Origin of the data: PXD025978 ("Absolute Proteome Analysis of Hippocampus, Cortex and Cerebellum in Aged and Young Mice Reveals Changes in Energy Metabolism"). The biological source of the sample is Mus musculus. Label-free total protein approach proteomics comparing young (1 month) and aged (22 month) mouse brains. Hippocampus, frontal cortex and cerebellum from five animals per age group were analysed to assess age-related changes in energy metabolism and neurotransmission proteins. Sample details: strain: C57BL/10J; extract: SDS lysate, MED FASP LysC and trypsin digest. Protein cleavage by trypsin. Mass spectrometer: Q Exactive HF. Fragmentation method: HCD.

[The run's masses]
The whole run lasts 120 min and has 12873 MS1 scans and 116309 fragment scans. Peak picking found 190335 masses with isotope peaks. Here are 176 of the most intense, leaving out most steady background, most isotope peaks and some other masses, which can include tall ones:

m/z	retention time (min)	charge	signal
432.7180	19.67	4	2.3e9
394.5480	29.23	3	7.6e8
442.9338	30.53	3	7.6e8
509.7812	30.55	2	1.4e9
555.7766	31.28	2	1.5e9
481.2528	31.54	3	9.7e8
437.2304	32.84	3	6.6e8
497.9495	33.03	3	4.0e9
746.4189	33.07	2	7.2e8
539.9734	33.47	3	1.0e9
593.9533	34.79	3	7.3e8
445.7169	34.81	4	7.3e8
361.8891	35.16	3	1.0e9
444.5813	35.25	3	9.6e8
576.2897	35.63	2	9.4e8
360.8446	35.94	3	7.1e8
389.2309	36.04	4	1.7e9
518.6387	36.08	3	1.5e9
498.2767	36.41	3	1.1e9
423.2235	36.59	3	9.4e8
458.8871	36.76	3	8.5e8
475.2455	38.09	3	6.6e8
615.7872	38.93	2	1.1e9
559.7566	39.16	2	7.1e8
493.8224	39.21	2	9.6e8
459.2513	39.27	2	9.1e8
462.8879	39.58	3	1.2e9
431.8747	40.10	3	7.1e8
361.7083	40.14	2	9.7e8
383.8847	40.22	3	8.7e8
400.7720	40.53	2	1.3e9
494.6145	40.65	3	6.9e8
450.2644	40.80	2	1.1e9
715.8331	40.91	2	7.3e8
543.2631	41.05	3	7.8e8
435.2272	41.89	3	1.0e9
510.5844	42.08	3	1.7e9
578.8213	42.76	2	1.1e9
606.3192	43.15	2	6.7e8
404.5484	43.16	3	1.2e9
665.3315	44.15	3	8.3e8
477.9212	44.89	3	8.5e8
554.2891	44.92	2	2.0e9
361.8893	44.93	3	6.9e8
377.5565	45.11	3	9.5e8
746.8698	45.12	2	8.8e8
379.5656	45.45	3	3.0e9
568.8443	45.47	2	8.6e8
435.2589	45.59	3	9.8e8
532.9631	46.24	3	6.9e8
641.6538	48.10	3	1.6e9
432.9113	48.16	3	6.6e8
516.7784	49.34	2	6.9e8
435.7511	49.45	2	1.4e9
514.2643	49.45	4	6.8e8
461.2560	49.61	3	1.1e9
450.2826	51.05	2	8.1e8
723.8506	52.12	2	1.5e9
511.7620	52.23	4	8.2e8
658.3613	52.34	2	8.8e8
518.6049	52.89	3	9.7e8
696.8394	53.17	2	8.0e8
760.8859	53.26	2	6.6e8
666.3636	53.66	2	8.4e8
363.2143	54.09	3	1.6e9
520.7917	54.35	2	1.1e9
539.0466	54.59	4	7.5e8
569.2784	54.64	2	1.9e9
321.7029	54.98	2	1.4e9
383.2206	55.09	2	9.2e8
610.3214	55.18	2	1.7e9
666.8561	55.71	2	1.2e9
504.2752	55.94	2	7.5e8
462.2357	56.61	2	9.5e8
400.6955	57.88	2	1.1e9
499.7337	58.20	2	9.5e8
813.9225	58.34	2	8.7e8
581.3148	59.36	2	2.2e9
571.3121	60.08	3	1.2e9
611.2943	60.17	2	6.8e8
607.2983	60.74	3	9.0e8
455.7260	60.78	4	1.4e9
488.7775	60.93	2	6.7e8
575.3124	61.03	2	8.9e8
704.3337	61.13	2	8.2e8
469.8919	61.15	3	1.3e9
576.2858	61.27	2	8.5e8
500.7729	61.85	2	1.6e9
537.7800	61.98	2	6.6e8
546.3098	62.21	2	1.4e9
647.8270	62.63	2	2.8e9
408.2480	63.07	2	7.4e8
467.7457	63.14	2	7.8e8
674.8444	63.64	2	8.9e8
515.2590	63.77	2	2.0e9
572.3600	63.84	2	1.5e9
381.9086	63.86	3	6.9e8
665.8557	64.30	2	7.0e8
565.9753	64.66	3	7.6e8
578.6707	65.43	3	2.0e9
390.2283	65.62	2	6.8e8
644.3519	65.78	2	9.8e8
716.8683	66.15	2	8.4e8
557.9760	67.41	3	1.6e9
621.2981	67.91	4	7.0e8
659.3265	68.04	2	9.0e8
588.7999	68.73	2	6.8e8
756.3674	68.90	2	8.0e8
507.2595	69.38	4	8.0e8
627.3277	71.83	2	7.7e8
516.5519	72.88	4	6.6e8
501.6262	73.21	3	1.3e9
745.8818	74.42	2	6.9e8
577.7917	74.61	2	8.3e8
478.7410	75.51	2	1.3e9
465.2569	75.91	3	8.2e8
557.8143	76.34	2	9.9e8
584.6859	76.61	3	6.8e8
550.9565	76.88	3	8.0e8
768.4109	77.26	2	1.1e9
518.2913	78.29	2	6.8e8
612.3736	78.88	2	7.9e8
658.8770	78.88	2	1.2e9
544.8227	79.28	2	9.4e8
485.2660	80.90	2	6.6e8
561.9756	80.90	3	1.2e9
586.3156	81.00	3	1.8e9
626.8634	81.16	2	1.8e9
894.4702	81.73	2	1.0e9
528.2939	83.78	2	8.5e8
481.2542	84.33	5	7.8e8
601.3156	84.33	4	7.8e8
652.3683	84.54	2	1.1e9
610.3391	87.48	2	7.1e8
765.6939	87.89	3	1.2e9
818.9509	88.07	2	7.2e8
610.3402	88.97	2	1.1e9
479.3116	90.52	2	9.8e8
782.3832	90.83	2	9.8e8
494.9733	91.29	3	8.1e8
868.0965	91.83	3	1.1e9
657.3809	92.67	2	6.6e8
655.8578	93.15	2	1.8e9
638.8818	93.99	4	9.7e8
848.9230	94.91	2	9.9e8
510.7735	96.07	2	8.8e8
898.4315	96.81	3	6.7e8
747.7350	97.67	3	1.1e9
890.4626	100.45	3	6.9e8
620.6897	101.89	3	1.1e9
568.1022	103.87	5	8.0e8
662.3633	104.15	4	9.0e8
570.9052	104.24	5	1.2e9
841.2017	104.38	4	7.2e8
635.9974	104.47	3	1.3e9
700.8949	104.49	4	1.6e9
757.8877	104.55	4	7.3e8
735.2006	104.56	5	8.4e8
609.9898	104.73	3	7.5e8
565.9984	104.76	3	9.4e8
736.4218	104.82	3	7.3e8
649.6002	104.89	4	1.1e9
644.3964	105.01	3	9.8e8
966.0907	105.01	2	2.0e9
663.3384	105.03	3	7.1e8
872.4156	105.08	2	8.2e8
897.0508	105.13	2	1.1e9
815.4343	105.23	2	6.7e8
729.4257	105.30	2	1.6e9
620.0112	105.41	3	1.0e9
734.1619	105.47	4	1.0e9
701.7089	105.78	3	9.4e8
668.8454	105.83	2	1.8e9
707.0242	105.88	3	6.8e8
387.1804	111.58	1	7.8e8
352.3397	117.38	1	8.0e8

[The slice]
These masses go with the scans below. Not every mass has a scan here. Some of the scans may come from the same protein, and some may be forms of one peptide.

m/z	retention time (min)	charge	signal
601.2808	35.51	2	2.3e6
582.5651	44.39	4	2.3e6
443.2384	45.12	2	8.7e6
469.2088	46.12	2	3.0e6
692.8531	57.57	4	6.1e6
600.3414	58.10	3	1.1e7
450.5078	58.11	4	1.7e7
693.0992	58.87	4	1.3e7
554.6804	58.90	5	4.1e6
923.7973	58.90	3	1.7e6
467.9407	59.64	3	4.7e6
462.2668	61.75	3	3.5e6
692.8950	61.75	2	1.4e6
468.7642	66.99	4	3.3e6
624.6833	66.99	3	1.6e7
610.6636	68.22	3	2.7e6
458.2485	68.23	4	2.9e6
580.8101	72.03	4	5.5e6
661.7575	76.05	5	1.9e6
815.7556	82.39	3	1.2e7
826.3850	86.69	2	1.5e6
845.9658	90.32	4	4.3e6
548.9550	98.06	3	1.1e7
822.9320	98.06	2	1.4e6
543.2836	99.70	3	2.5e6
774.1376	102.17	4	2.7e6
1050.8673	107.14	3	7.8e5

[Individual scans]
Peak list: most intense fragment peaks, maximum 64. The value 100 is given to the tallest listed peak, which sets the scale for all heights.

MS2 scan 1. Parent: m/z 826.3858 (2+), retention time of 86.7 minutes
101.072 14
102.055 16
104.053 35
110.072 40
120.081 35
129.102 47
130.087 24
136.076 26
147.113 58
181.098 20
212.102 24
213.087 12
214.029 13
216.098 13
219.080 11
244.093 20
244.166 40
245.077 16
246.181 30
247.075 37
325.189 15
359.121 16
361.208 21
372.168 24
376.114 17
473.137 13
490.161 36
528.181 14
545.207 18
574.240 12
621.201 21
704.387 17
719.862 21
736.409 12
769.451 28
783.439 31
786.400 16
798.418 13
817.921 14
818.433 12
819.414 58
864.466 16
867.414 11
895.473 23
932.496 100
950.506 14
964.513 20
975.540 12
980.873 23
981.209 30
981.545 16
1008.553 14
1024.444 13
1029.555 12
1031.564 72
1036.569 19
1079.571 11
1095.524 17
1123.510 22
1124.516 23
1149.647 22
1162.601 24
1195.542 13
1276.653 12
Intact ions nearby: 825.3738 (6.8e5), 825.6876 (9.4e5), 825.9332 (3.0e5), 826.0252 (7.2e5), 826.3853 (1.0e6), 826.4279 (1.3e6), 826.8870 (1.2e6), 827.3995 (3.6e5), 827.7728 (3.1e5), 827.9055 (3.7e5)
Annotated peaks: 147.113 [y1] | 246.181 [y2] | 361.208 [y3] | 704.387 [y6] | 819.414 [y7] | 932.496 [y8] | 1031.564 [y9] | 1162.601 [y10] | 1276.653 [y11] | 247.075 [b2] | 376.114 [b3] | 490.161 [b4] | 621.201 [b5] | 129.102 [y1-H2O] | 130.087 [y1-NH3] | 473.137 [b4-NH3] | 219.080 [a2] | 359.121 [int(DEN)] | 102.055 [immonium E] | 104.053 [immonium M]
Proposed peptides: {"MDENMVIDETLDVK": "secure"}
Source protein: Amyloid beta precursor like protein 2 (Aplp2, Q06335)

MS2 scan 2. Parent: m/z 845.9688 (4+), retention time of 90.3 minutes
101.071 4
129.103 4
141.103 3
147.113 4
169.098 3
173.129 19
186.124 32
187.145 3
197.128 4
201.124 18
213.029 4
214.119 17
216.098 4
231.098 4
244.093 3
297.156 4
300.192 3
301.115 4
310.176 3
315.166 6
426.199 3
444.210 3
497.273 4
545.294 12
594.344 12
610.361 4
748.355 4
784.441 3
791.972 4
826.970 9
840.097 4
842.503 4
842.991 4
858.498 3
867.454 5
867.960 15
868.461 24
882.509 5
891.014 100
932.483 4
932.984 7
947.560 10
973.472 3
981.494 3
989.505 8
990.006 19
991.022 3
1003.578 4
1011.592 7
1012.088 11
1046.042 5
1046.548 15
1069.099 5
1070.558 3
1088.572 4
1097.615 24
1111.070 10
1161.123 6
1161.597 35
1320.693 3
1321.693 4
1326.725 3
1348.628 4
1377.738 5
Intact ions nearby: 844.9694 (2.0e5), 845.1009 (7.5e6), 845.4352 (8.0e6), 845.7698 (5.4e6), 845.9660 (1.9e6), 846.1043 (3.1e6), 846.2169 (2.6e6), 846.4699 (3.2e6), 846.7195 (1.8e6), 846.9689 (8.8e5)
Annotated peaks: 147.113 [y1] | 791.972 [y14²⁺] | 891.014 [y16²⁺] | 594.344 [y16³⁺] | 947.560 [y17²⁺] | 1011.592 [y18²⁺] | 1069.099 [y19²⁺] | 1097.615 [y20²⁺] | 1326.725 [y25²⁺] | 201.124 [b2] | 300.192 [b3] | 1088.572 [b11] | 129.103 [y1-H2O] | 882.509 [y16-NH3²⁺] | 497.273 [b5-H2O] | 610.361 [b6-H2O] | 1070.558 [b11-H2O] | 173.129 [a2] | 186.124 [int(VN-CO)] | 197.128 [int(VP)] | 214.119 [int(VN)] | 216.098 [int(NT)] | 244.093 [int(DQ)] | 297.156 [int(VNT-H2O)] | 301.115 [int(GDQ)] | 315.166 [int(VNT)] | 101.071 [immonium Q] | 1012.088 [y18²⁺+i]
Proposed peptides: {"TVVNTITGSTNVGDQLPTGQLSVVPWRRTGVK": "probable"}
Source protein: AP-3 complex subunit mu-2 (Ap3m2, Q8R2R9)

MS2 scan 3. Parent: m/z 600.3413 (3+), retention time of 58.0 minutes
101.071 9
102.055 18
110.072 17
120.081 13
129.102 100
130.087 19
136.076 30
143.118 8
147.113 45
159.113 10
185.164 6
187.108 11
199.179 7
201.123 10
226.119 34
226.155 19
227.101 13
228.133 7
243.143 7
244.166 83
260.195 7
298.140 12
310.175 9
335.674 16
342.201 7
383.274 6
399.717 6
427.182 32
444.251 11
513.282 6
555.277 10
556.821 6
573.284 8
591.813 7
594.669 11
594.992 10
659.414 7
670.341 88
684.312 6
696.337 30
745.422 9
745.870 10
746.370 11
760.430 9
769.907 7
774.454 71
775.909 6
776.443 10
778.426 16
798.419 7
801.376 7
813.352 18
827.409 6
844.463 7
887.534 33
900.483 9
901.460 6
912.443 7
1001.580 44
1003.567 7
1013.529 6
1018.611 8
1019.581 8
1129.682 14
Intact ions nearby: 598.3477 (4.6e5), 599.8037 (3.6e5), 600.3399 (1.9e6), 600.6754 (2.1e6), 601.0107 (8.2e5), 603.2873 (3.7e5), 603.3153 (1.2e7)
Annotated peaks: 147.113 [y1] | 244.166 [y2] | 187.108 [y3²⁺] | 444.251 [y4] | 573.284 [y5] | 670.341 [y6] | 335.674 [y6²⁺] | 399.717 [y7²⁺] | 513.282 [y9²⁺] | 383.274 [b3] | 659.414 [b5] | 774.454 [b6] | 887.534 [b7] | 1001.580 [b8] | 1129.682 [b9] | 778.426 [b13²⁺] | 129.102 [y1-H2O] | 130.087 [y1-NH3] | 226.155 [y2-H2O] | 555.277 [y5-H2O] | 556.821 [b9-NH3²⁺] | 769.907 [b13-NH3²⁺] | 199.179 [a2] | 594.669 [parent-NH3³⁺] | 227.101 [int(PE)] | 228.133 [int(LN)] | 243.143 [int(NK)] | 298.140 [int(PEA)] | 427.182 [int(PEAE)] | 102.055 [immonium E] | 136.076 [immonium Y]
Proposed peptides: {"LLRIYDLNKPEAEPK": "secure"}
Source protein: Serine-threonine kinase receptor-associated protein (Strap, Q9Z1Z2)

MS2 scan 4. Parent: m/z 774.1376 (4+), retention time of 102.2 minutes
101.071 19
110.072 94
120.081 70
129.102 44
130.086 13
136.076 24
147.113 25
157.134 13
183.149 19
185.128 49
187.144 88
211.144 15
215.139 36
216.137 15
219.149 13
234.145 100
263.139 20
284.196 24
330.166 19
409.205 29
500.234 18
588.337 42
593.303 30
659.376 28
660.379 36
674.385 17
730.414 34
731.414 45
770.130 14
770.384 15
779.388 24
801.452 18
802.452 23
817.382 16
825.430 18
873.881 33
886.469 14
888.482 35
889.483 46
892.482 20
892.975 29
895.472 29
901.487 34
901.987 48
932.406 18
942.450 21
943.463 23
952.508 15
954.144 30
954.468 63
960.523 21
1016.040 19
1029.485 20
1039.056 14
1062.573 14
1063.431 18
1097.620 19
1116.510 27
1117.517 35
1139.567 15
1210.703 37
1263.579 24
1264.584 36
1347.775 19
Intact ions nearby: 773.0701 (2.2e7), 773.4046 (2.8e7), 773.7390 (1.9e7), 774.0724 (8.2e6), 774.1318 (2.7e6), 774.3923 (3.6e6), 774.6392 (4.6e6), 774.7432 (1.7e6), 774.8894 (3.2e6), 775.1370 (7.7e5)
Annotated peaks: 147.113 [y1] | 234.145 [y2] | 593.303 [y5] | 817.382 [y7] | 932.406 [y8] | 873.881 [y15²⁺] | 211.144 [b2] | 1097.620 [b9] | 1210.703 [b10] | 1347.775 [b11] | 674.385 [b11²⁺] | 895.472 [b15²⁺] | 1016.040 [b17²⁺] | 954.144 [b24³⁺] | 129.102 [y1-H2O] | 130.086 [y1-NH3] | 216.137 [y2-H2O] | 886.469 [b15-H2O²⁺] | 183.149 [a2] | 330.166 [int(DTL)] | 101.071 [immonium Q] | 110.072 [immonium H] | 120.081 [immonium F]
Proposed peptides: {"PLLFRPIMELHPEDTLQMDSHMLDSK": "probable"}
Source protein: Leucine carboxyl methyltransferase 1 (Lcmt1, A2RTH5)

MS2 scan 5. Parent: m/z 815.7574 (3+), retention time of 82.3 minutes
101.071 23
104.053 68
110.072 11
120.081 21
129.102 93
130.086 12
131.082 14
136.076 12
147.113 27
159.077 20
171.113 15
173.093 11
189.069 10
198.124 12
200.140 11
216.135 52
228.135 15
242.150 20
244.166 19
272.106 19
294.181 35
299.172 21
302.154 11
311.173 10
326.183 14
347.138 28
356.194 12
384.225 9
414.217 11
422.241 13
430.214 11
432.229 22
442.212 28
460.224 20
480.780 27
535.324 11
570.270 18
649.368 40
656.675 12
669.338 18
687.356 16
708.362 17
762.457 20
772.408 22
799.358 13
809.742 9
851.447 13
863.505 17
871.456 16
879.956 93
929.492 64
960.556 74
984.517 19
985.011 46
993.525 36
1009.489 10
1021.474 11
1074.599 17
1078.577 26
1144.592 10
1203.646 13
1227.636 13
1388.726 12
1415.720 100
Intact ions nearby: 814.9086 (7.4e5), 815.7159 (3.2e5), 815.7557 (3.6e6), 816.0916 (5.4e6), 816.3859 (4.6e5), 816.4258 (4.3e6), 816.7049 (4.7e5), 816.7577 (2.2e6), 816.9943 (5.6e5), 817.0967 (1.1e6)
Annotated peaks: 147.113 [y1] | 294.181 [y2] | 422.241 [y3] | 535.324 [y4] | 649.368 [y5] | 762.457 [y6] | 863.505 [y7] | 960.556 [y8] | 480.780 [y8²⁺] | 1074.599 [y9] | 1203.646 [y10] | 1415.720 [y12] | 708.362 [y12²⁺] | 772.408 [y13²⁺] | 851.447 [y15²⁺] | 879.956 [y16²⁺] | 929.492 [y17²⁺] | 993.525 [y18²⁺] | 1078.577 [y20²⁺] | 159.077 [b2] | 347.138 [b4] | 460.224 [b5] | 687.356 [b7] | 129.102 [y1-H2O] | 130.086 [y1-NH3] | 871.456 [y16-NH3²⁺] | 984.517 [y18-H2O²⁺] | 985.011 [y18-NH3²⁺] | 272.106 [b3-H2O] | 442.212 [b5-H2O] | 570.270 [b6-H2O] | 669.338 [b7-H2O] | 131.082 [a2] | 432.229 [a5] | 809.742 [parent-H2O³⁺] | 171.113 [int(GL)] | 189.069 [int(MG)] | 198.124 [int(SK-H2O)] | 200.140 [int(QV-CO)] | 216.135 [int(SK)] | 228.135 [int(QV)] | 242.150 [int(LQ)] | 299.172 [int(GLQ)] | 302.154 [int(MGL)] | 356.194 [int(NLQ)] | 384.225 [int(ASKP)] | 430.214 [int(MGLQ)] | 101.071 [immonium Q] | 104.053 [immonium M] | 120.081 [immonium F]
Proposed peptides: {"GTMGLQVGASKPDENPTINLQFK": "secure"}
Source protein: AP-3 complex subunit mu-2 (Ap3m2, Q8R2R9)

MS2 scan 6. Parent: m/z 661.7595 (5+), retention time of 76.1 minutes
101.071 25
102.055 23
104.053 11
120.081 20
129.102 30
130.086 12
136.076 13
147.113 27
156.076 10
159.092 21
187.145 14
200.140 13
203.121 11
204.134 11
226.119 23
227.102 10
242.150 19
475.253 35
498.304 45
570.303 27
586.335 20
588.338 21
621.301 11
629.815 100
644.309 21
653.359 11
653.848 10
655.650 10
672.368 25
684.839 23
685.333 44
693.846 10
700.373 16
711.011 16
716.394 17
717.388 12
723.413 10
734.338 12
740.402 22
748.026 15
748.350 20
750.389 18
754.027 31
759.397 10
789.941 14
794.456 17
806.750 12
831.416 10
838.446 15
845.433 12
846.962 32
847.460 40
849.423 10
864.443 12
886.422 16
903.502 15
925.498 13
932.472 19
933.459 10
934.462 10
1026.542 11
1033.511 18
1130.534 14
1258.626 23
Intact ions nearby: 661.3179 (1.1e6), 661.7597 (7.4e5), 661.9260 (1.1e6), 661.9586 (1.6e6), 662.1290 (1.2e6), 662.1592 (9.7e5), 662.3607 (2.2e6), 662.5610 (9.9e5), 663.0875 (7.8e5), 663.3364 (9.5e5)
Annotated peaks: 147.113 [y1] | 586.335 [y5] | 700.373 [y6] | 831.416 [y7] | 932.472 [y8] | 1033.511 [y9] | 1258.626 [y11] | 629.815 [y11²⁺] | 693.846 [y12²⁺] | 750.389 [y13²⁺] | 498.304 [b4] | 723.413 [b6] | 794.456 [b7] | 925.498 [b8] | 1026.542 [b9] | 740.402 [b13²⁺] | 789.941 [b14²⁺] | 846.962 [b15²⁺] | 903.502 [b16²⁺] | 129.102 [y1-H2O] | 130.086 [y1-NH3] | 200.140 [y2-H2O] | 621.301 [y11-NH3²⁺] | 684.839 [y12-H2O²⁺] | 685.333 [y12-NH3²⁺] | 120.081 [b2-NH3²⁺] | 838.446 [b15-NH3²⁺] | 226.119 [int(PQ)] | 227.102 [int(PE)] | 242.150 [int(LQ)] | 101.071 [immonium Q] | 102.055 [immonium E] | 104.053 [immonium M] | 847.460 [b15²⁺+i]
Proposed peptides: {"VREIPQAMTKPEVVNILQPQTTMNPDRAK": "secure"}
Source protein: RNA-binding protein Nova-2 (Nova2, A0A1W2P872)

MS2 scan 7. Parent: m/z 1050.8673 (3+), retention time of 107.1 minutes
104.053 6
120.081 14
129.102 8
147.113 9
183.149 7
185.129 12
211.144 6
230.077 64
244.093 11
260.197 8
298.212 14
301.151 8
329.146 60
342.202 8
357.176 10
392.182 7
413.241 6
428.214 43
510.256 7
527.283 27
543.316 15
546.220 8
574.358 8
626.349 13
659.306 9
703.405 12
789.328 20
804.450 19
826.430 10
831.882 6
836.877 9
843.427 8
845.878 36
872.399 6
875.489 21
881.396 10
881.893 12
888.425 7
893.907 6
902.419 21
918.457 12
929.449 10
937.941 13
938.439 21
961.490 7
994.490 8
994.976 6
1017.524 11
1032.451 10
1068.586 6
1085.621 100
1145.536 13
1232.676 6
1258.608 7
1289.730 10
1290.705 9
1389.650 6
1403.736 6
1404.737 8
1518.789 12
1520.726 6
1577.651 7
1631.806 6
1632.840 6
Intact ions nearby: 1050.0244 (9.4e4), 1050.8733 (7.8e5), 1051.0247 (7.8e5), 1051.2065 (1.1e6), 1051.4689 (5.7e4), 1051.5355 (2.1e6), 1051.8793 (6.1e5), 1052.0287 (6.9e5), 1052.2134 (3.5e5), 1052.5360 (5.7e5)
Annotated peaks: 147.113 [y1] | 260.197 [y2] | 574.358 [y5] | 703.405 [y6] | 804.450 [y7] | 875.489 [y8] | 1085.621 [y10] | 543.316 [y10²⁺] | 1232.676 [y11] | 1289.730 [y12] | 1403.736 [y13] | 1518.789 [y14] | 230.077 [b2] | 329.146 [b3] | 428.214 [b4] | 527.283 [b5] | 626.349 [b6] | 918.457 [b8] | 1017.524 [b9] | 1632.840 [b14] | 129.102 [y1-H2O] | 1068.586 [y10-NH3] | 510.256 [b5-NH3] | 301.151 [a3] | 183.149 [int(PL-CO)] | 185.129 [int(LA)] | 211.144 [int(PL)] | 298.212 [int(VVV)] | 342.202 [int(EVL)] | 392.182 [int(VYE)] | 104.053 [immonium M] | 120.081 [immonium F] | 1404.737 [y13+i]
Proposed peptides: {"DNVVVVYEVLEEMLDNGFPLATESNILK": "secure"}
Source protein: AP-3 complex subunit mu-2 (Ap3m2, Q8R2R9)

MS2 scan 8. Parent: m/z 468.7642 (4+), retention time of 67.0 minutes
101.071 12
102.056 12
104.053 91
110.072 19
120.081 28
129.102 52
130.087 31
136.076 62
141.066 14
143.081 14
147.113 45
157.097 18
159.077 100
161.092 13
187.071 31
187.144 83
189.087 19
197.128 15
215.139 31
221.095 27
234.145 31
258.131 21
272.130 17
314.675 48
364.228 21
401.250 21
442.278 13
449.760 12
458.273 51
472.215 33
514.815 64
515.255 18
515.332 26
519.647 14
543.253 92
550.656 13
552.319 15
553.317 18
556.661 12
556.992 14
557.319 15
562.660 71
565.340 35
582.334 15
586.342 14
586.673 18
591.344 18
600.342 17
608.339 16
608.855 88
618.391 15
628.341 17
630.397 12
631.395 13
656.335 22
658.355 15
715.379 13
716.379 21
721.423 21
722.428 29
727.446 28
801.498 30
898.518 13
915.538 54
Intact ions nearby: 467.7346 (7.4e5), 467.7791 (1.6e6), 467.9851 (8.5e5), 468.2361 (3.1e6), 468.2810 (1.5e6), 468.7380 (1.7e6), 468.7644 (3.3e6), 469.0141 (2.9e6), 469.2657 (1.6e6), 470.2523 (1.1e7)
Annotated peaks: 147.113 [y1] | 234.145 [y2] | 631.395 [y5] | 801.498 [y7] | 401.250 [y7²⁺] | 915.538 [y8] | 458.273 [y8²⁺] | 514.815 [y9²⁺] | 565.340 [y10²⁺] | 608.855 [y11²⁺] | 519.647 [y14³⁺] | 562.660 [y15³⁺] | 586.342 [y16³⁺] | 187.071 [b2] | 472.215 [b4] | 543.253 [b5] | 272.130 [b5²⁺] | 656.335 [b6] | 129.102 [y1-H2O] | 130.087 [y1-NH3] | 727.446 [y6-NH3] | 364.228 [y6-NH3²⁺] | 898.518 [y8-NH3] | 449.760 [y8-NH3²⁺] | 600.342 [y11-NH3²⁺] | 159.077 [a2] | 515.255 [a5] | 628.341 [a6] | 161.092 [int(ST-CO)] | 187.144 [int(TL-CO)] | 189.087 [int(ST)] | 197.128 [int(TL-H2O)] | 215.139 [int(TL)] | 101.071 [immonium Q] | 102.056 [immonium E] | 586.673 [y16³⁺+i]
Proposed peptides: {"DAERAISTLNGLRLQSK": "secure"}
Source protein: ELAV-like protein 1 (Elavl1, P70372)

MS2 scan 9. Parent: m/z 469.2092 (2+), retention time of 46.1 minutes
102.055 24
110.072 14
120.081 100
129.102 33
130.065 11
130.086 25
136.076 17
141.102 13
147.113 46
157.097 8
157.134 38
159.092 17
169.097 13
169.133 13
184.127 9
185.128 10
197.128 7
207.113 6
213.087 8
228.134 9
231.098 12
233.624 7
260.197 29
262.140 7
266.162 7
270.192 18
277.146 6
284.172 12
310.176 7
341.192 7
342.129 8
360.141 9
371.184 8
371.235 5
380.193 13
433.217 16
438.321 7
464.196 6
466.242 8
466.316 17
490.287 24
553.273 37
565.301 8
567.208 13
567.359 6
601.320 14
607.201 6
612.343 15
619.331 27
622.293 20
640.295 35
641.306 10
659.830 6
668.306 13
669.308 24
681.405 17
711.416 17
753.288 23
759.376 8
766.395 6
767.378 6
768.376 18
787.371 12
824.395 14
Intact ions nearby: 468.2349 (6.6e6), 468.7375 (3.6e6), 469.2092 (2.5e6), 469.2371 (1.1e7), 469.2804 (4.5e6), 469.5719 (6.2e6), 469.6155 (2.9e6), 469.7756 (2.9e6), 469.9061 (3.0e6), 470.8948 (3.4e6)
Annotated peaks: 147.113 [y1] | 262.140 [y2] | 464.196 [y4] | 567.208 [y5] | 753.288 [y6] | 185.128 [b2] | 129.102 [y1-H2O] | 130.086 [y1-NH3] | 360.141 [y3-NH3] | 157.134 [a2] | 159.092 [immonium W]
Proposed peptides: {"ALWCSDDK": "secure"}
Source protein: Serine-threonine kinase receptor-associated protein (Strap, Q9Z1Z2)
Likely interfering peptide: SPRPDSFETEIK (3+, m/z 469.24): 260.197 [y2] | 341.192 [b3] | 490.287 [y4] | 553.273 [b5] | 619.331 [y5] | 766.395 [y6] | 787.371 [b7]

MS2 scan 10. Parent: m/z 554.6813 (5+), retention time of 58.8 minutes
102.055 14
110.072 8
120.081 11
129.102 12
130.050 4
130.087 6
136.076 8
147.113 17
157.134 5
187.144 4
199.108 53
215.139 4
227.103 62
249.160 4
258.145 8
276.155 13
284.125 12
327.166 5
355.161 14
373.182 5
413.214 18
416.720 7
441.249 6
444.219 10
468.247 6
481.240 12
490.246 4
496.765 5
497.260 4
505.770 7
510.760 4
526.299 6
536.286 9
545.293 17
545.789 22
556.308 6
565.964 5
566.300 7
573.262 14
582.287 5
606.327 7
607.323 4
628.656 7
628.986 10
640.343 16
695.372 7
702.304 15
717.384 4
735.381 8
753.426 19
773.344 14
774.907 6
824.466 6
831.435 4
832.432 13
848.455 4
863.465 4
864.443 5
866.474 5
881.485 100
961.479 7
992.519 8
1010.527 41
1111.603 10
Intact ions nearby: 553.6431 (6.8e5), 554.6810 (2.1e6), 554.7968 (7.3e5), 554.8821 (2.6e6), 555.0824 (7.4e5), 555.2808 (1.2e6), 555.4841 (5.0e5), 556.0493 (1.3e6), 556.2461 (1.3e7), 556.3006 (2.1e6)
Annotated peaks: 147.113 [y1] | 1111.603 [y11] | 556.308 [y11²⁺] | 717.384 [y14²⁺] | 774.907 [y15²⁺] | 848.455 [y16²⁺] | 565.964 [y16³⁺] | 628.656 [y18³⁺] | 373.182 [b3] | 444.219 [b4] | 573.262 [b5] | 702.304 [b6] | 773.344 [b7] | 129.102 [y1-H2O] | 130.087 [y1-NH3] | 102.055 [immonium E] | 110.072 [immonium H] | 120.081 [immonium F] | 566.300 [y16³⁺+i] | 628.986 [y18³⁺+i]
Proposed peptides: {"RSEAEEAITSFN[+0.9840]GHKPPGSSEPITVK": "probable"}
Source protein: ELAV-like protein 1 (Elavl1, P70372)

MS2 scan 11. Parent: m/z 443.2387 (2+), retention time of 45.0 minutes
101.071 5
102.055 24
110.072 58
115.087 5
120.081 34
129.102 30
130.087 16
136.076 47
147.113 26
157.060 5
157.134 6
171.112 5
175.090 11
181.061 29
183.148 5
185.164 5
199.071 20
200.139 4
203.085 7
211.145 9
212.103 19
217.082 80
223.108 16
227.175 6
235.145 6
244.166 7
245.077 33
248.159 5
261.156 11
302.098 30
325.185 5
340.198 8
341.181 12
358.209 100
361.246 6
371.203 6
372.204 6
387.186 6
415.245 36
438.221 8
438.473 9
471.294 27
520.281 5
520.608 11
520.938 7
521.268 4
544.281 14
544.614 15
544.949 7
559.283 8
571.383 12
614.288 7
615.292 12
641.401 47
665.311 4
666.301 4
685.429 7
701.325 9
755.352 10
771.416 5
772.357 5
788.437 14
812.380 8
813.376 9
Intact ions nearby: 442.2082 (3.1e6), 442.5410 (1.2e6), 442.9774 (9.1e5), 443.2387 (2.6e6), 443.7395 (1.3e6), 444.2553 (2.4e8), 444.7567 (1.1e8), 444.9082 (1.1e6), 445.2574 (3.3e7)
Annotated peaks: 147.113 [y1] | 261.156 [y2] | 358.209 [y3] | 471.294 [y4] | 641.401 [y6] | 245.077 [b2] | 302.098 [b3] | 129.102 [y1-H2O] | 130.087 [y1-NH3] | 340.198 [y3-H2O] | 341.181 [y3-NH3] | 217.082 [a2] | 325.185 [int(LPN)] | 102.055 [immonium E]
Proposed peptides: {"DEGLLPNK": "secure"}
Source protein: Leucine carboxyl methyltransferase 1 (Lcmt1, A2RTH5)

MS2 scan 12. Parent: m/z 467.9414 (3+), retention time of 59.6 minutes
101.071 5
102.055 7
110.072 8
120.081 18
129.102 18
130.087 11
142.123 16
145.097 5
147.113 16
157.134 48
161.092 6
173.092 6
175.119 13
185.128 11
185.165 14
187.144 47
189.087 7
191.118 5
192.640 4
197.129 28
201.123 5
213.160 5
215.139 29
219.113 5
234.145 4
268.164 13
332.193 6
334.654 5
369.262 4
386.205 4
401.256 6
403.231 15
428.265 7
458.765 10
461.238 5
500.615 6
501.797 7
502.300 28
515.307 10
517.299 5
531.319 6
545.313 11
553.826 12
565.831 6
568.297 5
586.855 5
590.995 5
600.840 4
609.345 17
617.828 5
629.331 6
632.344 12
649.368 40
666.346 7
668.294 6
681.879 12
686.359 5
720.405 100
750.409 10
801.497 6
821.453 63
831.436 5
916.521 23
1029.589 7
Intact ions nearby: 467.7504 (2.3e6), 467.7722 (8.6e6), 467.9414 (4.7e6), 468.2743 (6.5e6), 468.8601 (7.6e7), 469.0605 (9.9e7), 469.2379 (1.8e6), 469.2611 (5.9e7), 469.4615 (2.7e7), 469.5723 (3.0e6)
Relative to scan 8, this peptide measures about 470.23 Da lighter. Shared peaks include that scan's y1, y2, y7 and y7²⁺.
Annotated peaks: 147.113 [y1] | 234.145 [y2] | 801.497 [y7] | 401.256 [y7²⁺] | 916.521 [y8] | 458.765 [y8²⁺] | 515.307 [y9²⁺] | 565.831 [y10²⁺] | 609.345 [y11²⁺] | 185.128 [b2] | 129.102 [y1-H2O] | 130.087 [y1-NH3] | 173.092 [y3-NH3²⁺] | 157.134 [a2] | 101.071 [immonium Q]
Proposed peptides: {"AISTLN[+0.9840]GLRLQSK": "secure"}
Source protein: ELAV-like protein 1 (Elavl1, P70372)

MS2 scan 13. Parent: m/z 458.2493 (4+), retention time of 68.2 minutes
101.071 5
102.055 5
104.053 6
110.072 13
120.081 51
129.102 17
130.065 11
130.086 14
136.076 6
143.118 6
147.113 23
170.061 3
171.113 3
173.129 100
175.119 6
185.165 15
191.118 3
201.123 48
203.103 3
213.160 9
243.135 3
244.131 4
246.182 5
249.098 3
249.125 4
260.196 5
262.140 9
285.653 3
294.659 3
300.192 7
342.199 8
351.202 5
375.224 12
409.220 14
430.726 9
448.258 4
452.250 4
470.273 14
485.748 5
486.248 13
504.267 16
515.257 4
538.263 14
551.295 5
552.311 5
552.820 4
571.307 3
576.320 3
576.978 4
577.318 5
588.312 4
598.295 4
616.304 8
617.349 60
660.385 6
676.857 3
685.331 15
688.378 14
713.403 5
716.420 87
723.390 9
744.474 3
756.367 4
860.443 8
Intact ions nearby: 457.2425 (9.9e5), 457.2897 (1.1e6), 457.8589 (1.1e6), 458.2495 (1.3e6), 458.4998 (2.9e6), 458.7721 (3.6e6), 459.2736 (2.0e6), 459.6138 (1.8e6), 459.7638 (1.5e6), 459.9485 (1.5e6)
Annotated peaks: 147.113 [y1] | 246.182 [y2] | 448.258 [y4] | 576.320 [y5] | 723.390 [y6] | 860.443 [y7] | 430.726 [y7²⁺] | 551.295 [y9²⁺] | 576.978 [y14³⁺] | 515.257 [b4] | 616.304 [b5] | 129.102 [y1-H2O] | 130.086 [y1-NH3] | 249.125 [b4-H2O²⁺] | 598.295 [b5-H2O] | 203.103 [a2] | 588.312 [a5] | 101.071 [immonium Q] | 102.055 [immonium E] | 104.053 [immonium M] | 110.072 [immonium H] | 120.081 [immonium F] | 577.318 [y14³⁺+i]
Proposed peptides: {"TERQTLIQHFQAMVK": "secure"}
Source protein: Amyloid beta precursor like protein 2 (Aplp2, Q06335)
Likely interfering peptide: RIAEFAFEYAR (3+, m/z 458.24): 175.119 [y1] | 409.220 [y3] | 470.273 [b4] | 538.263 [y4] | 685.331 [y5] | 688.378 [b6] | 756.367 [y6]

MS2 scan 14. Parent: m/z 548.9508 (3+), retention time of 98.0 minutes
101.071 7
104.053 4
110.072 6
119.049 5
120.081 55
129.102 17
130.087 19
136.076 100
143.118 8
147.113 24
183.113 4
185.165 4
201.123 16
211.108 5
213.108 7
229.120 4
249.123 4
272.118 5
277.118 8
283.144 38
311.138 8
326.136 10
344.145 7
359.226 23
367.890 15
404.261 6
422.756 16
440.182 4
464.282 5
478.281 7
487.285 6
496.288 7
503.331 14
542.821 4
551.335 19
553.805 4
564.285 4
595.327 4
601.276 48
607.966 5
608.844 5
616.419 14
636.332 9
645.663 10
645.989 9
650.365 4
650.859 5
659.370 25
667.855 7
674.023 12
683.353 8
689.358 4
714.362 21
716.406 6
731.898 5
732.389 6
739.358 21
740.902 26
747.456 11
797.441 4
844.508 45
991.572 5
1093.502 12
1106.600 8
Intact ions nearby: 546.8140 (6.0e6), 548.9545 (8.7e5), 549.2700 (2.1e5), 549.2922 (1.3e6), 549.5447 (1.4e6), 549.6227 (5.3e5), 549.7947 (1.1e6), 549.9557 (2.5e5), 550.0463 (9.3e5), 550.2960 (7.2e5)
Annotated peaks: 147.113 [y1] | 404.261 [y3] | 503.331 [y4] | 616.419 [y5] | 747.456 [y6] | 844.508 [y7] | 422.756 [y7²⁺] | 991.572 [y8] | 496.288 [y8²⁺] | 1106.600 [y9] | 553.805 [y9²⁺] | 667.855 [y11²⁺] | 311.138 [b2] | 440.182 [b3] | 129.102 [y1-H2O] | 130.087 [y1-NH3] | 487.285 [y8-H2O²⁺] | 732.389 [y12-H2O²⁺] | 283.144 [a2] | 183.113 [int(VT-H2O)] | 201.123 [int(VT)] | 211.108 [int(EV-H2O)] | 229.120 [int(EV)] | 249.123 [int(FE-CO)] | 277.118 [int(FE)] | 326.136 [int(EVD-H2O)] | 344.145 [int(EVD)] | 104.053 [immonium M] | 120.081 [immonium F] | 136.076 [immonium Y]
Proposed peptides: {"YFEVDFPMIVTRK": "probable"}
Source protein: Leucine carboxyl methyltransferase 1 (Lcmt1, A2RTH5)

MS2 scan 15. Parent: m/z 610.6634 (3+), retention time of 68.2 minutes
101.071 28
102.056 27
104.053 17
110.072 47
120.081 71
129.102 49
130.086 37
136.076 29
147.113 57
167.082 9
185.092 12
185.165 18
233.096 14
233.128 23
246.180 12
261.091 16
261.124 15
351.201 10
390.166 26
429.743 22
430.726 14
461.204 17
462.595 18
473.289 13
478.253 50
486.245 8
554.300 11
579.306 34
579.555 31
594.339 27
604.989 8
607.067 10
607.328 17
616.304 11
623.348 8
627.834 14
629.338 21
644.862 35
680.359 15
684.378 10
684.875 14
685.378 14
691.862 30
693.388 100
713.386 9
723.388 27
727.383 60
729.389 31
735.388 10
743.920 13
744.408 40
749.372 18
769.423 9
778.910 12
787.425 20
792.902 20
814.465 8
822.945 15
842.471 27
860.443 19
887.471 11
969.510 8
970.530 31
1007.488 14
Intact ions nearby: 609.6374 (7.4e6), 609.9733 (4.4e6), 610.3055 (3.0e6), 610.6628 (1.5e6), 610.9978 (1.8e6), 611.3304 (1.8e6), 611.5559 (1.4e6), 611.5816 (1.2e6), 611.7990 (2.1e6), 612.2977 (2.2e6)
Same neutral mass as scan 13, at another charge and at about the same time. Recurring here: scan 13's b5, y1, y2, y6, y7 and y7²⁺.
Annotated peaks: 147.113 [y1] | 246.180 [y2] | 723.388 [y6] | 860.443 [y7] | 430.726 [y7²⁺] | 616.304 [b5] | 729.389 [b6] | 842.471 [b7] | 970.530 [b8] | 554.300 [b9²⁺] | 627.834 [b10²⁺] | 691.862 [b11²⁺] | 727.383 [b12²⁺] | 792.902 [b13²⁺] | 129.102 [y1-H2O] | 130.086 [y1-NH3] | 486.245 [y8-NH3²⁺] | 713.386 [y12-H2O²⁺] | 604.989 [parent-NH3³⁺] | 101.071 [immonium Q] | 102.056 [immonium E] | 104.053 [immonium M] | 110.072 [immonium H] | 120.081 [immonium F]
Proposed peptides: {"TERQTLIQHFQAMVK": "secure"}
Source protein: Amyloid beta precursor like protein 2 (Aplp2, Q06335)

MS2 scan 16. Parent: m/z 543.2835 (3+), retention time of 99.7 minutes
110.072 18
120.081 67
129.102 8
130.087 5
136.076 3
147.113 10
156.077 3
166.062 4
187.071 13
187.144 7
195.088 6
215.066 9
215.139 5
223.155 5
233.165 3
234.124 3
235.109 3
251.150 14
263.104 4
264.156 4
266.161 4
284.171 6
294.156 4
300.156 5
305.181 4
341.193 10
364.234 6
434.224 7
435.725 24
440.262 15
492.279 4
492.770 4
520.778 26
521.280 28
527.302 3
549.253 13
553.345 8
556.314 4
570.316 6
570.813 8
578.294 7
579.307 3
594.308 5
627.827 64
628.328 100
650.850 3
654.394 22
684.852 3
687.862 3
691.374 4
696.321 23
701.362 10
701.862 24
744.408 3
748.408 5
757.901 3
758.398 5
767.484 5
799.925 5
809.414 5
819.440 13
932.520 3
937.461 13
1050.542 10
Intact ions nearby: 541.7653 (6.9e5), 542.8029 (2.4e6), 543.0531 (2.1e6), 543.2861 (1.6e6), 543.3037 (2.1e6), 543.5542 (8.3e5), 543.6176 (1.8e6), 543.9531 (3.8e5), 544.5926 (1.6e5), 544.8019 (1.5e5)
Annotated peaks: none
Proposed peptides: unknown
Some peaks fit a peptide that may have been co-isolated: RRVDVEDLGVDFLTIVGHK (4+, m/z 542.80): 147.113 [y1] | 284.171 [y2] | 341.193 [y3] | 440.262 [y4] | 527.302 [b4] | 553.345 [y5] | 654.394 [y6]

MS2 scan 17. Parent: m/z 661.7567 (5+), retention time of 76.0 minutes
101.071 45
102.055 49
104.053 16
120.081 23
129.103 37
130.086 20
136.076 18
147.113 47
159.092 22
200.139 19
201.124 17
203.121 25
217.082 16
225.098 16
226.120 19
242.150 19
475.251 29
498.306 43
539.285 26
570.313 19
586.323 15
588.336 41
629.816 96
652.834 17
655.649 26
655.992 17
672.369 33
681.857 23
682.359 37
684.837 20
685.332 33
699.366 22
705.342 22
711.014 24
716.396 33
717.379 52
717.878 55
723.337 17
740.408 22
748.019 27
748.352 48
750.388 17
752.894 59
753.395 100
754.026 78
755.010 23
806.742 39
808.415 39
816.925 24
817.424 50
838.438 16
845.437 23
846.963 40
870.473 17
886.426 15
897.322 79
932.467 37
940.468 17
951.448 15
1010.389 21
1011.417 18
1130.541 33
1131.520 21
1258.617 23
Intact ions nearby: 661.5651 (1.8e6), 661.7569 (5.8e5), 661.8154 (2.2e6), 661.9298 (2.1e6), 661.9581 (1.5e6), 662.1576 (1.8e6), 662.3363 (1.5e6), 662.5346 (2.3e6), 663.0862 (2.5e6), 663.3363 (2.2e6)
The same precursor as scan 6 and at about the same time. The peaks in common include scan 6's b4, b13²⁺, b15²⁺, y1, y8, y11, y11²⁺ and y13²⁺.
Annotated peaks: 147.113 [y1] | 932.467 [y8] | 1258.617 [y11] | 629.816 [y11²⁺] | 750.388 [y13²⁺] | 498.306 [b4] | 740.408 [b13²⁺] | 846.963 [b15²⁺] | 129.103 [y1-H2O] | 130.086 [y1-NH3] | 200.139 [y2-H2O] | 201.124 [y2-NH3] | 682.359 [y6-H2O] | 684.837 [y12-H2O²⁺] | 685.332 [y12-NH3²⁺] | 120.081 [b2-NH3²⁺] | 681.857 [b12-H2O²⁺] | 838.438 [b15-NH3²⁺] | 539.285 [int(PEVVN)] | 101.071 [immonium Q] | 102.055 [immonium E] | 104.053 [immonium M]
Proposed peptides: {"VREIPQAMTKPEVVNILQPQTTMNPDRAK": "probable"}
Source protein: RNA-binding protein Nova-2 (Nova2, A0A1W2P872)

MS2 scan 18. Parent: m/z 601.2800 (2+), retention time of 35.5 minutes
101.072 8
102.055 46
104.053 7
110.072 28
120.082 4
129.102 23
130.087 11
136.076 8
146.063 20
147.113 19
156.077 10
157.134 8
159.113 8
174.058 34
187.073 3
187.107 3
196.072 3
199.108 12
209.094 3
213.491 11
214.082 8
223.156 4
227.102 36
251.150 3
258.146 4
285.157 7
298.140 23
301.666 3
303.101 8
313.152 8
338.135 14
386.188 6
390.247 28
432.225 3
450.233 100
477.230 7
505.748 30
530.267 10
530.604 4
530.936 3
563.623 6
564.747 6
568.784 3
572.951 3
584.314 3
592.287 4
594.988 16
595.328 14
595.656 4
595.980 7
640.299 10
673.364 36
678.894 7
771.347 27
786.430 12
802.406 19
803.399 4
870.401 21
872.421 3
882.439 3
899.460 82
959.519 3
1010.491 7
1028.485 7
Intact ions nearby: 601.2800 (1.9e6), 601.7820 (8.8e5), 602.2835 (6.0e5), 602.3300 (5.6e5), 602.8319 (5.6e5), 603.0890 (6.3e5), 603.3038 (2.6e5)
Annotated peaks: 147.113 [y1] | 390.247 [y3] | 301.666 [y5²⁺] | 673.364 [y6] | 802.406 [y7] | 899.460 [y8] | 450.233 [y8²⁺] | 174.058 [b1] | 303.101 [b2] | 129.102 [y1-H2O] | 130.087 [y1-NH3] | 584.314 [y5-H2O] | 882.439 [y8-NH3] | 1010.491 [y9-H2O] | 505.748 [y9-H2O²⁺] | 146.063 [a1] | 199.108 [int(EP-CO)] | 209.094 [int(EP-H2O)] | 227.102 [int(EP)] | 298.140 [int(PEA)] | 102.055 [immonium E] | 104.053 [immonium M]
Proposed peptides: {"[+42.0106]-MEPEAPDSRK": "secure"}
Source protein: RNA-binding protein Nova-2 (Nova2, A0A1W2P872)

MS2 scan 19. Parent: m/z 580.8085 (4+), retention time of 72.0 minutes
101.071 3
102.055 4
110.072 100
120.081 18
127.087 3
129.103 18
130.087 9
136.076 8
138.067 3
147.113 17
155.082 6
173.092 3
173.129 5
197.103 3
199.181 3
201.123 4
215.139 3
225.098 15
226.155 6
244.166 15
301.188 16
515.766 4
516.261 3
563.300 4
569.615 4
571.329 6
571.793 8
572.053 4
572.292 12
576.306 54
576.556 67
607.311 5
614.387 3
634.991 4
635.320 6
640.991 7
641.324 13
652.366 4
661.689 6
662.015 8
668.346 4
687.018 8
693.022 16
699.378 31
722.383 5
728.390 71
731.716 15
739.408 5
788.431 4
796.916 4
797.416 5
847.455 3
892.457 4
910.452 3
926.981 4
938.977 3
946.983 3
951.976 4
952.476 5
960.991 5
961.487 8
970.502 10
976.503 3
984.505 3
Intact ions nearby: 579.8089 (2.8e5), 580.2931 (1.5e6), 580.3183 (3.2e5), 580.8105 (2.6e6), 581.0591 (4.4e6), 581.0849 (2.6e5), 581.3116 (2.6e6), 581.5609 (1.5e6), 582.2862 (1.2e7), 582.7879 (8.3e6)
Annotated peaks: 147.113 [y1] | 244.166 [y2] | 301.188 [y3] | 614.387 [y6] | 652.366 [y12²⁺] | 739.408 [y14²⁺] | 796.916 [y15²⁺] | 661.689 [y18³⁺] | 699.378 [y19³⁺] | 225.098 [b2] | 572.292 [b5] | 728.390 [b6] | 569.615 [b15³⁺] | 910.452 [b16²⁺] | 607.311 [b16³⁺] | 960.991 [b17²⁺] | 640.991 [b17³⁺] | 693.022 [b19³⁺] | 129.103 [y1-H2O] | 130.087 [y1-NH3] | 226.155 [y2-H2O] | 951.976 [b17-H2O²⁺] | 952.476 [b17-NH3²⁺] | 197.103 [a2] | 576.306 [parent-H2O⁴⁺] | 576.556 [parent-NH3⁴⁺] | 127.087 [int(GP-CO)] | 155.082 [int(GP)] | 173.129 [int(SI-CO)] | 201.123 [int(SI)] | 215.139 [int(IT)] | 102.055 [immonium E] | 110.072 [immonium H] | 120.081 [immonium F] | 641.324 [b17³⁺+i] | 797.416 [y15²⁺+i] | 961.487 [b17²⁺+i]
Proposed peptides: {"HSISFRDSSSLGRFEITVGPK": "secure"}
Source protein: AP-3 complex subunit mu-2 (Ap3m2, Q8R2R9)

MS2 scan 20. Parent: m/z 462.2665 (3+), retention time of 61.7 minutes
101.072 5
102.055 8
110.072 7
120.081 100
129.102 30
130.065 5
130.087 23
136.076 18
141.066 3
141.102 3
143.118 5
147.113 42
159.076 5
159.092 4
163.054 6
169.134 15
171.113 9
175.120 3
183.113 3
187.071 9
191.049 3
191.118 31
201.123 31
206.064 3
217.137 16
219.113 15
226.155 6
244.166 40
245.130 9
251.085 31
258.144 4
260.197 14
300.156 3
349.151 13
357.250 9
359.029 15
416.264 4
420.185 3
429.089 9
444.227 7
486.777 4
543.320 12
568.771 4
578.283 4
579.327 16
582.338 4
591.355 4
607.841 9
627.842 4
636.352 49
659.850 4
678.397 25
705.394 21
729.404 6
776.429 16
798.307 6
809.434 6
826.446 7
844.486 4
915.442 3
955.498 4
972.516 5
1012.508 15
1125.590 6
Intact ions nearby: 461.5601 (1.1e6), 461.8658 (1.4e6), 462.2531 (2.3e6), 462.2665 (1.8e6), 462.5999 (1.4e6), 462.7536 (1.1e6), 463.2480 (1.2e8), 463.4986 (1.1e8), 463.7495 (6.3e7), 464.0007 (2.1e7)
Annotated peaks: 147.113 [y1] | 260.197 [y2] | 844.486 [y7] | 486.777 [y8²⁺] | 543.320 [y9²⁺] | 607.841 [y10²⁺] | 636.352 [y11²⁺] | 171.113 [b2] | 300.156 [b3] | 826.446 [b7] | 1125.590 [b10] | 129.102 [y1-H2O] | 130.087 [y1-NH3] | 627.842 [y11-NH3²⁺] | 143.118 [a2] | 101.072 [immonium Q] | 102.055 [immonium E]
Proposed peptides: {"LGELQERLGELK": "secure"}
Source protein: Golgin subfamily A member 2 (Golga2, Q921M4)
Likely interfering peptide: FANSFIPK (2+, m/z 462.25): 219.113 [b2] | 244.166 [y2] | 357.250 [y3] | 420.185 [b4] | 591.355 [y5] | 705.394 [y6] | 776.429 [y7]

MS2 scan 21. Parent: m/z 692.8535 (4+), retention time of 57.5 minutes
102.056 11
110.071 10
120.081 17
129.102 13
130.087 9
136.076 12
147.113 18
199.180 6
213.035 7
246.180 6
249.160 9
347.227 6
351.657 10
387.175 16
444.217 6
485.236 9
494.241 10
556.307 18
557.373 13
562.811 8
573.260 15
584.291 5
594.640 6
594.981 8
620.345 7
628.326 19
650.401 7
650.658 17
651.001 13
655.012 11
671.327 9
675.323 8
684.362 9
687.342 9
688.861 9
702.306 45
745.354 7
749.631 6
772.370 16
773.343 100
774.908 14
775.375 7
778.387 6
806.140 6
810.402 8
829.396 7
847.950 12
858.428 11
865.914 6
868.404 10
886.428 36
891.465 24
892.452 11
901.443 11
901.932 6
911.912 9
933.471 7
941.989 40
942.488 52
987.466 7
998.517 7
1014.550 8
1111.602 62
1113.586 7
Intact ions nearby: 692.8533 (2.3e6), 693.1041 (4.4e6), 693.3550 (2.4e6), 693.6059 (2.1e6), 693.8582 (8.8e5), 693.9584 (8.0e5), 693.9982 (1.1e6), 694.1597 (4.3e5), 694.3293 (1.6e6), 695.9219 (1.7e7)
Relative to scan 10, the neutral mass is about 0.99 Da lighter. The peaks in common include that scan's b4, b5, b6, b7, y1, y11 and y11²⁺. Shifted by that mass, divided by the ion's charge: that scan's y16²⁺ to 847.950, y18³⁺ to 628.326.
Annotated peaks: 147.113 [y1] | 246.180 [y2] | 347.227 [y3] | 557.373 [y5] | 1014.550 [y10] | 1111.602 [y11] | 556.307 [y11²⁺] | 620.345 [y12²⁺] | 847.950 [y16²⁺] | 891.465 [y17²⁺] | 594.640 [y17³⁺] | 941.989 [y18²⁺] | 628.326 [y18³⁺] | 998.517 [y19²⁺] | 444.217 [b4] | 573.260 [b5] | 702.306 [b6] | 351.657 [b6²⁺] | 773.343 [b7] | 387.175 [b7²⁺] | 886.428 [b8] | 987.466 [b9] | 494.241 [b9²⁺] | 829.396 [b15²⁺] | 129.102 [y1-H2O] | 130.087 [y1-NH3] | 933.471 [y18-NH3²⁺] | 868.404 [b8-H2O] | 485.236 [b9-H2O²⁺] | 858.428 [a8] | 102.056 [immonium E] | 110.071 [immonium H] | 120.081 [immonium F] | 942.488 [y18²⁺+i]
Proposed peptides: {"RSEAEEAITSFNGHKPPGSSEPITVK": "secure"}
Source protein: ELAV-like protein 1 (Elavl1, P70372)

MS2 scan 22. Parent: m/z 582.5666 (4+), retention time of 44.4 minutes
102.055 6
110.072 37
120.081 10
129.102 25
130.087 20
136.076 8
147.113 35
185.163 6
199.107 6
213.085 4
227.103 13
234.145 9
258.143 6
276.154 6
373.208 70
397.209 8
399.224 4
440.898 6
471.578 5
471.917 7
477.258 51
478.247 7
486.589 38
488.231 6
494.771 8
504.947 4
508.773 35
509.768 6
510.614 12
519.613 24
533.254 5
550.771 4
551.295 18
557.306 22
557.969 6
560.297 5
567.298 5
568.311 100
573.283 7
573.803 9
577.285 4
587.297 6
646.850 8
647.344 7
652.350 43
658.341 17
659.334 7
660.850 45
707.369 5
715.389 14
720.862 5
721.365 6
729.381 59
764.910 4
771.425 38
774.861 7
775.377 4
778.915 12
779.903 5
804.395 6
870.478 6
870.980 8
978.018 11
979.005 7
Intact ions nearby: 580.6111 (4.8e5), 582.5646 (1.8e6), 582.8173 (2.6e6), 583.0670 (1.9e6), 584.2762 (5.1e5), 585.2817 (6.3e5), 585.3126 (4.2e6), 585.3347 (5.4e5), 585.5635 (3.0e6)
Annotated peaks: 147.113 [y1] | 276.154 [y2] | 373.208 [y3] | 488.231 [y4] | 587.297 [y5] | 658.341 [y6] | 771.425 [y7] | 568.311 [y10²⁺] | 660.850 [b10²⁺] | 440.898 [b10³⁺] | 729.381 [b11²⁺] | 486.589 [b11³⁺] | 778.915 [b12²⁺] | 519.613 [b12³⁺] | 557.306 [b13³⁺] | 870.980 [b14²⁺] | 978.018 [b16²⁺] | 652.350 [b16³⁺] | 129.102 [y1-H2O] | 130.087 [y1-NH3] | 258.143 [y2-H2O] | 720.862 [b11-NH3²⁺] | 199.107 [int(PE-CO)] | 213.085 [int(DP)] | 227.103 [int(PE)] | 399.224 [int(LAVD)] | 102.055 [immonium E] | 110.072 [immonium H] | 136.076 [immonium Y] | 721.365 [b11-NH3²⁺+i]
Proposed peptides: {"DRLHTIRHYQHVLAVDPEK": "secure"}
Source protein: Amyloid beta precursor like protein 2 (Aplp2, Q06335)

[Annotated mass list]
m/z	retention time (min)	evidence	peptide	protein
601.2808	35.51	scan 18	[+42.0106]-MEPEAPDSRK	Nova2
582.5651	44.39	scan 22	DRLHTIRHYQHVLAVDPEK	Aplp2
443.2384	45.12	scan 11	DEGLLPNK	Lcmt1
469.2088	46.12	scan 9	ALWCSDDK	Strap
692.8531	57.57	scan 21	RSEAEEAITSFNGHKPPGSSEPITVK	Elavl1
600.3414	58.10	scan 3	LLRIYDLNKPEAEPK	Strap
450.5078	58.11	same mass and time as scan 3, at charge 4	LLRIYDLNKPEAEPK	Strap
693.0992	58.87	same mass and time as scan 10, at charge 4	RSEAEEAITSFN[+0.9840]GHKPPGSSEPITVK	Elavl1
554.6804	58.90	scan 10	RSEAEEAITSFN[+0.9840]GHKPPGSSEPITVK	Elavl1
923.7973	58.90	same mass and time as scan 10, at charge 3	RSEAEEAITSFN[+0.9840]GHKPPGSSEPITVK	Elavl1
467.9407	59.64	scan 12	AISTLN[+0.9840]GLRLQSK	Elavl1
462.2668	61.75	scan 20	LGELQERLGELK	Golga2
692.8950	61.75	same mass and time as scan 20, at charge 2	LGELQERLGELK	Golga2
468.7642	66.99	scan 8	DAERAISTLNGLRLQSK	Elavl1
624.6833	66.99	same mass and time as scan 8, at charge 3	DAERAISTLNGLRLQSK	Elavl1
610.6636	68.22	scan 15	TERQTLIQHFQAMVK	Aplp2
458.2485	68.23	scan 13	TERQTLIQHFQAMVK	Aplp2
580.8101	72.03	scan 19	HSISFRDSSSLGRFEITVGPK	Ap3m2
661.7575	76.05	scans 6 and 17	VREIPQAMTKPEVVNILQPQTTMNPDRAK	Nova2
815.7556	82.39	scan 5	GTMGLQVGASKPDENPTINLQFK	Ap3m2
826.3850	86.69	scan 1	MDENMVIDETLDVK	Aplp2
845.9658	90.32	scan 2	TVVNTITGSTNVGDQLPTGQLSVVPWRRTGVK	Ap3m2
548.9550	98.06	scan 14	YFEVDFPMIVTRK	Lcmt1
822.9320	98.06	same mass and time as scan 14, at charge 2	YFEVDFPMIVTRK	Lcmt1
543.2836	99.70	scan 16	no label	-
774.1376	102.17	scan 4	PLLFRPIMELHPEDTLQMDSHMLDSK	Lcmt1
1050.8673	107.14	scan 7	DNVVVVYEVLEEMLDNGFPLATESNILK	Ap3m2

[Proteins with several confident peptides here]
- Scans 1, 13, 15 and 22: 3 peptides of Amyloid beta precursor like protein 2 (Aplp2, Q06335). These scans cover residues 369-383, 447-465 and 593-606 of its 707 residues.
- Scans 2, 5, 7 and 19: 4 peptides of AP-3 complex subunit mu-2 (Ap3m2, Q8R2R9). These scans cover residues 104-131, 142-173, 278-298 and 356-378 of its 418 residues.
- Scans 3 and 9: 2 peptides of Serine-threonine kinase receptor-associated protein (Strap, Q9Z1Z2). These scans cover residues 123-137 and 149-156 of its 350 residues.
- Scans 4, 11 and 14: 3 peptides of Leucine carboxyl methyltransferase 1 (Lcmt1, A2RTH5). These scans cover residues 108-128 and 136-161 of its 332 residues.
- Scans 6, 17 and 18: 2 peptides of RNA-binding protein Nova-2 (Nova2, A0A1W2P872). These scans cover residues 1-10 and 103-131 of its 492 residues.
- Scans 8, 10, 12 and 21: 3 peptides of ELAV-like protein 1 (Elavl1, P70372). These scans cover residues 73-89 and 157-182 of its 326 residues.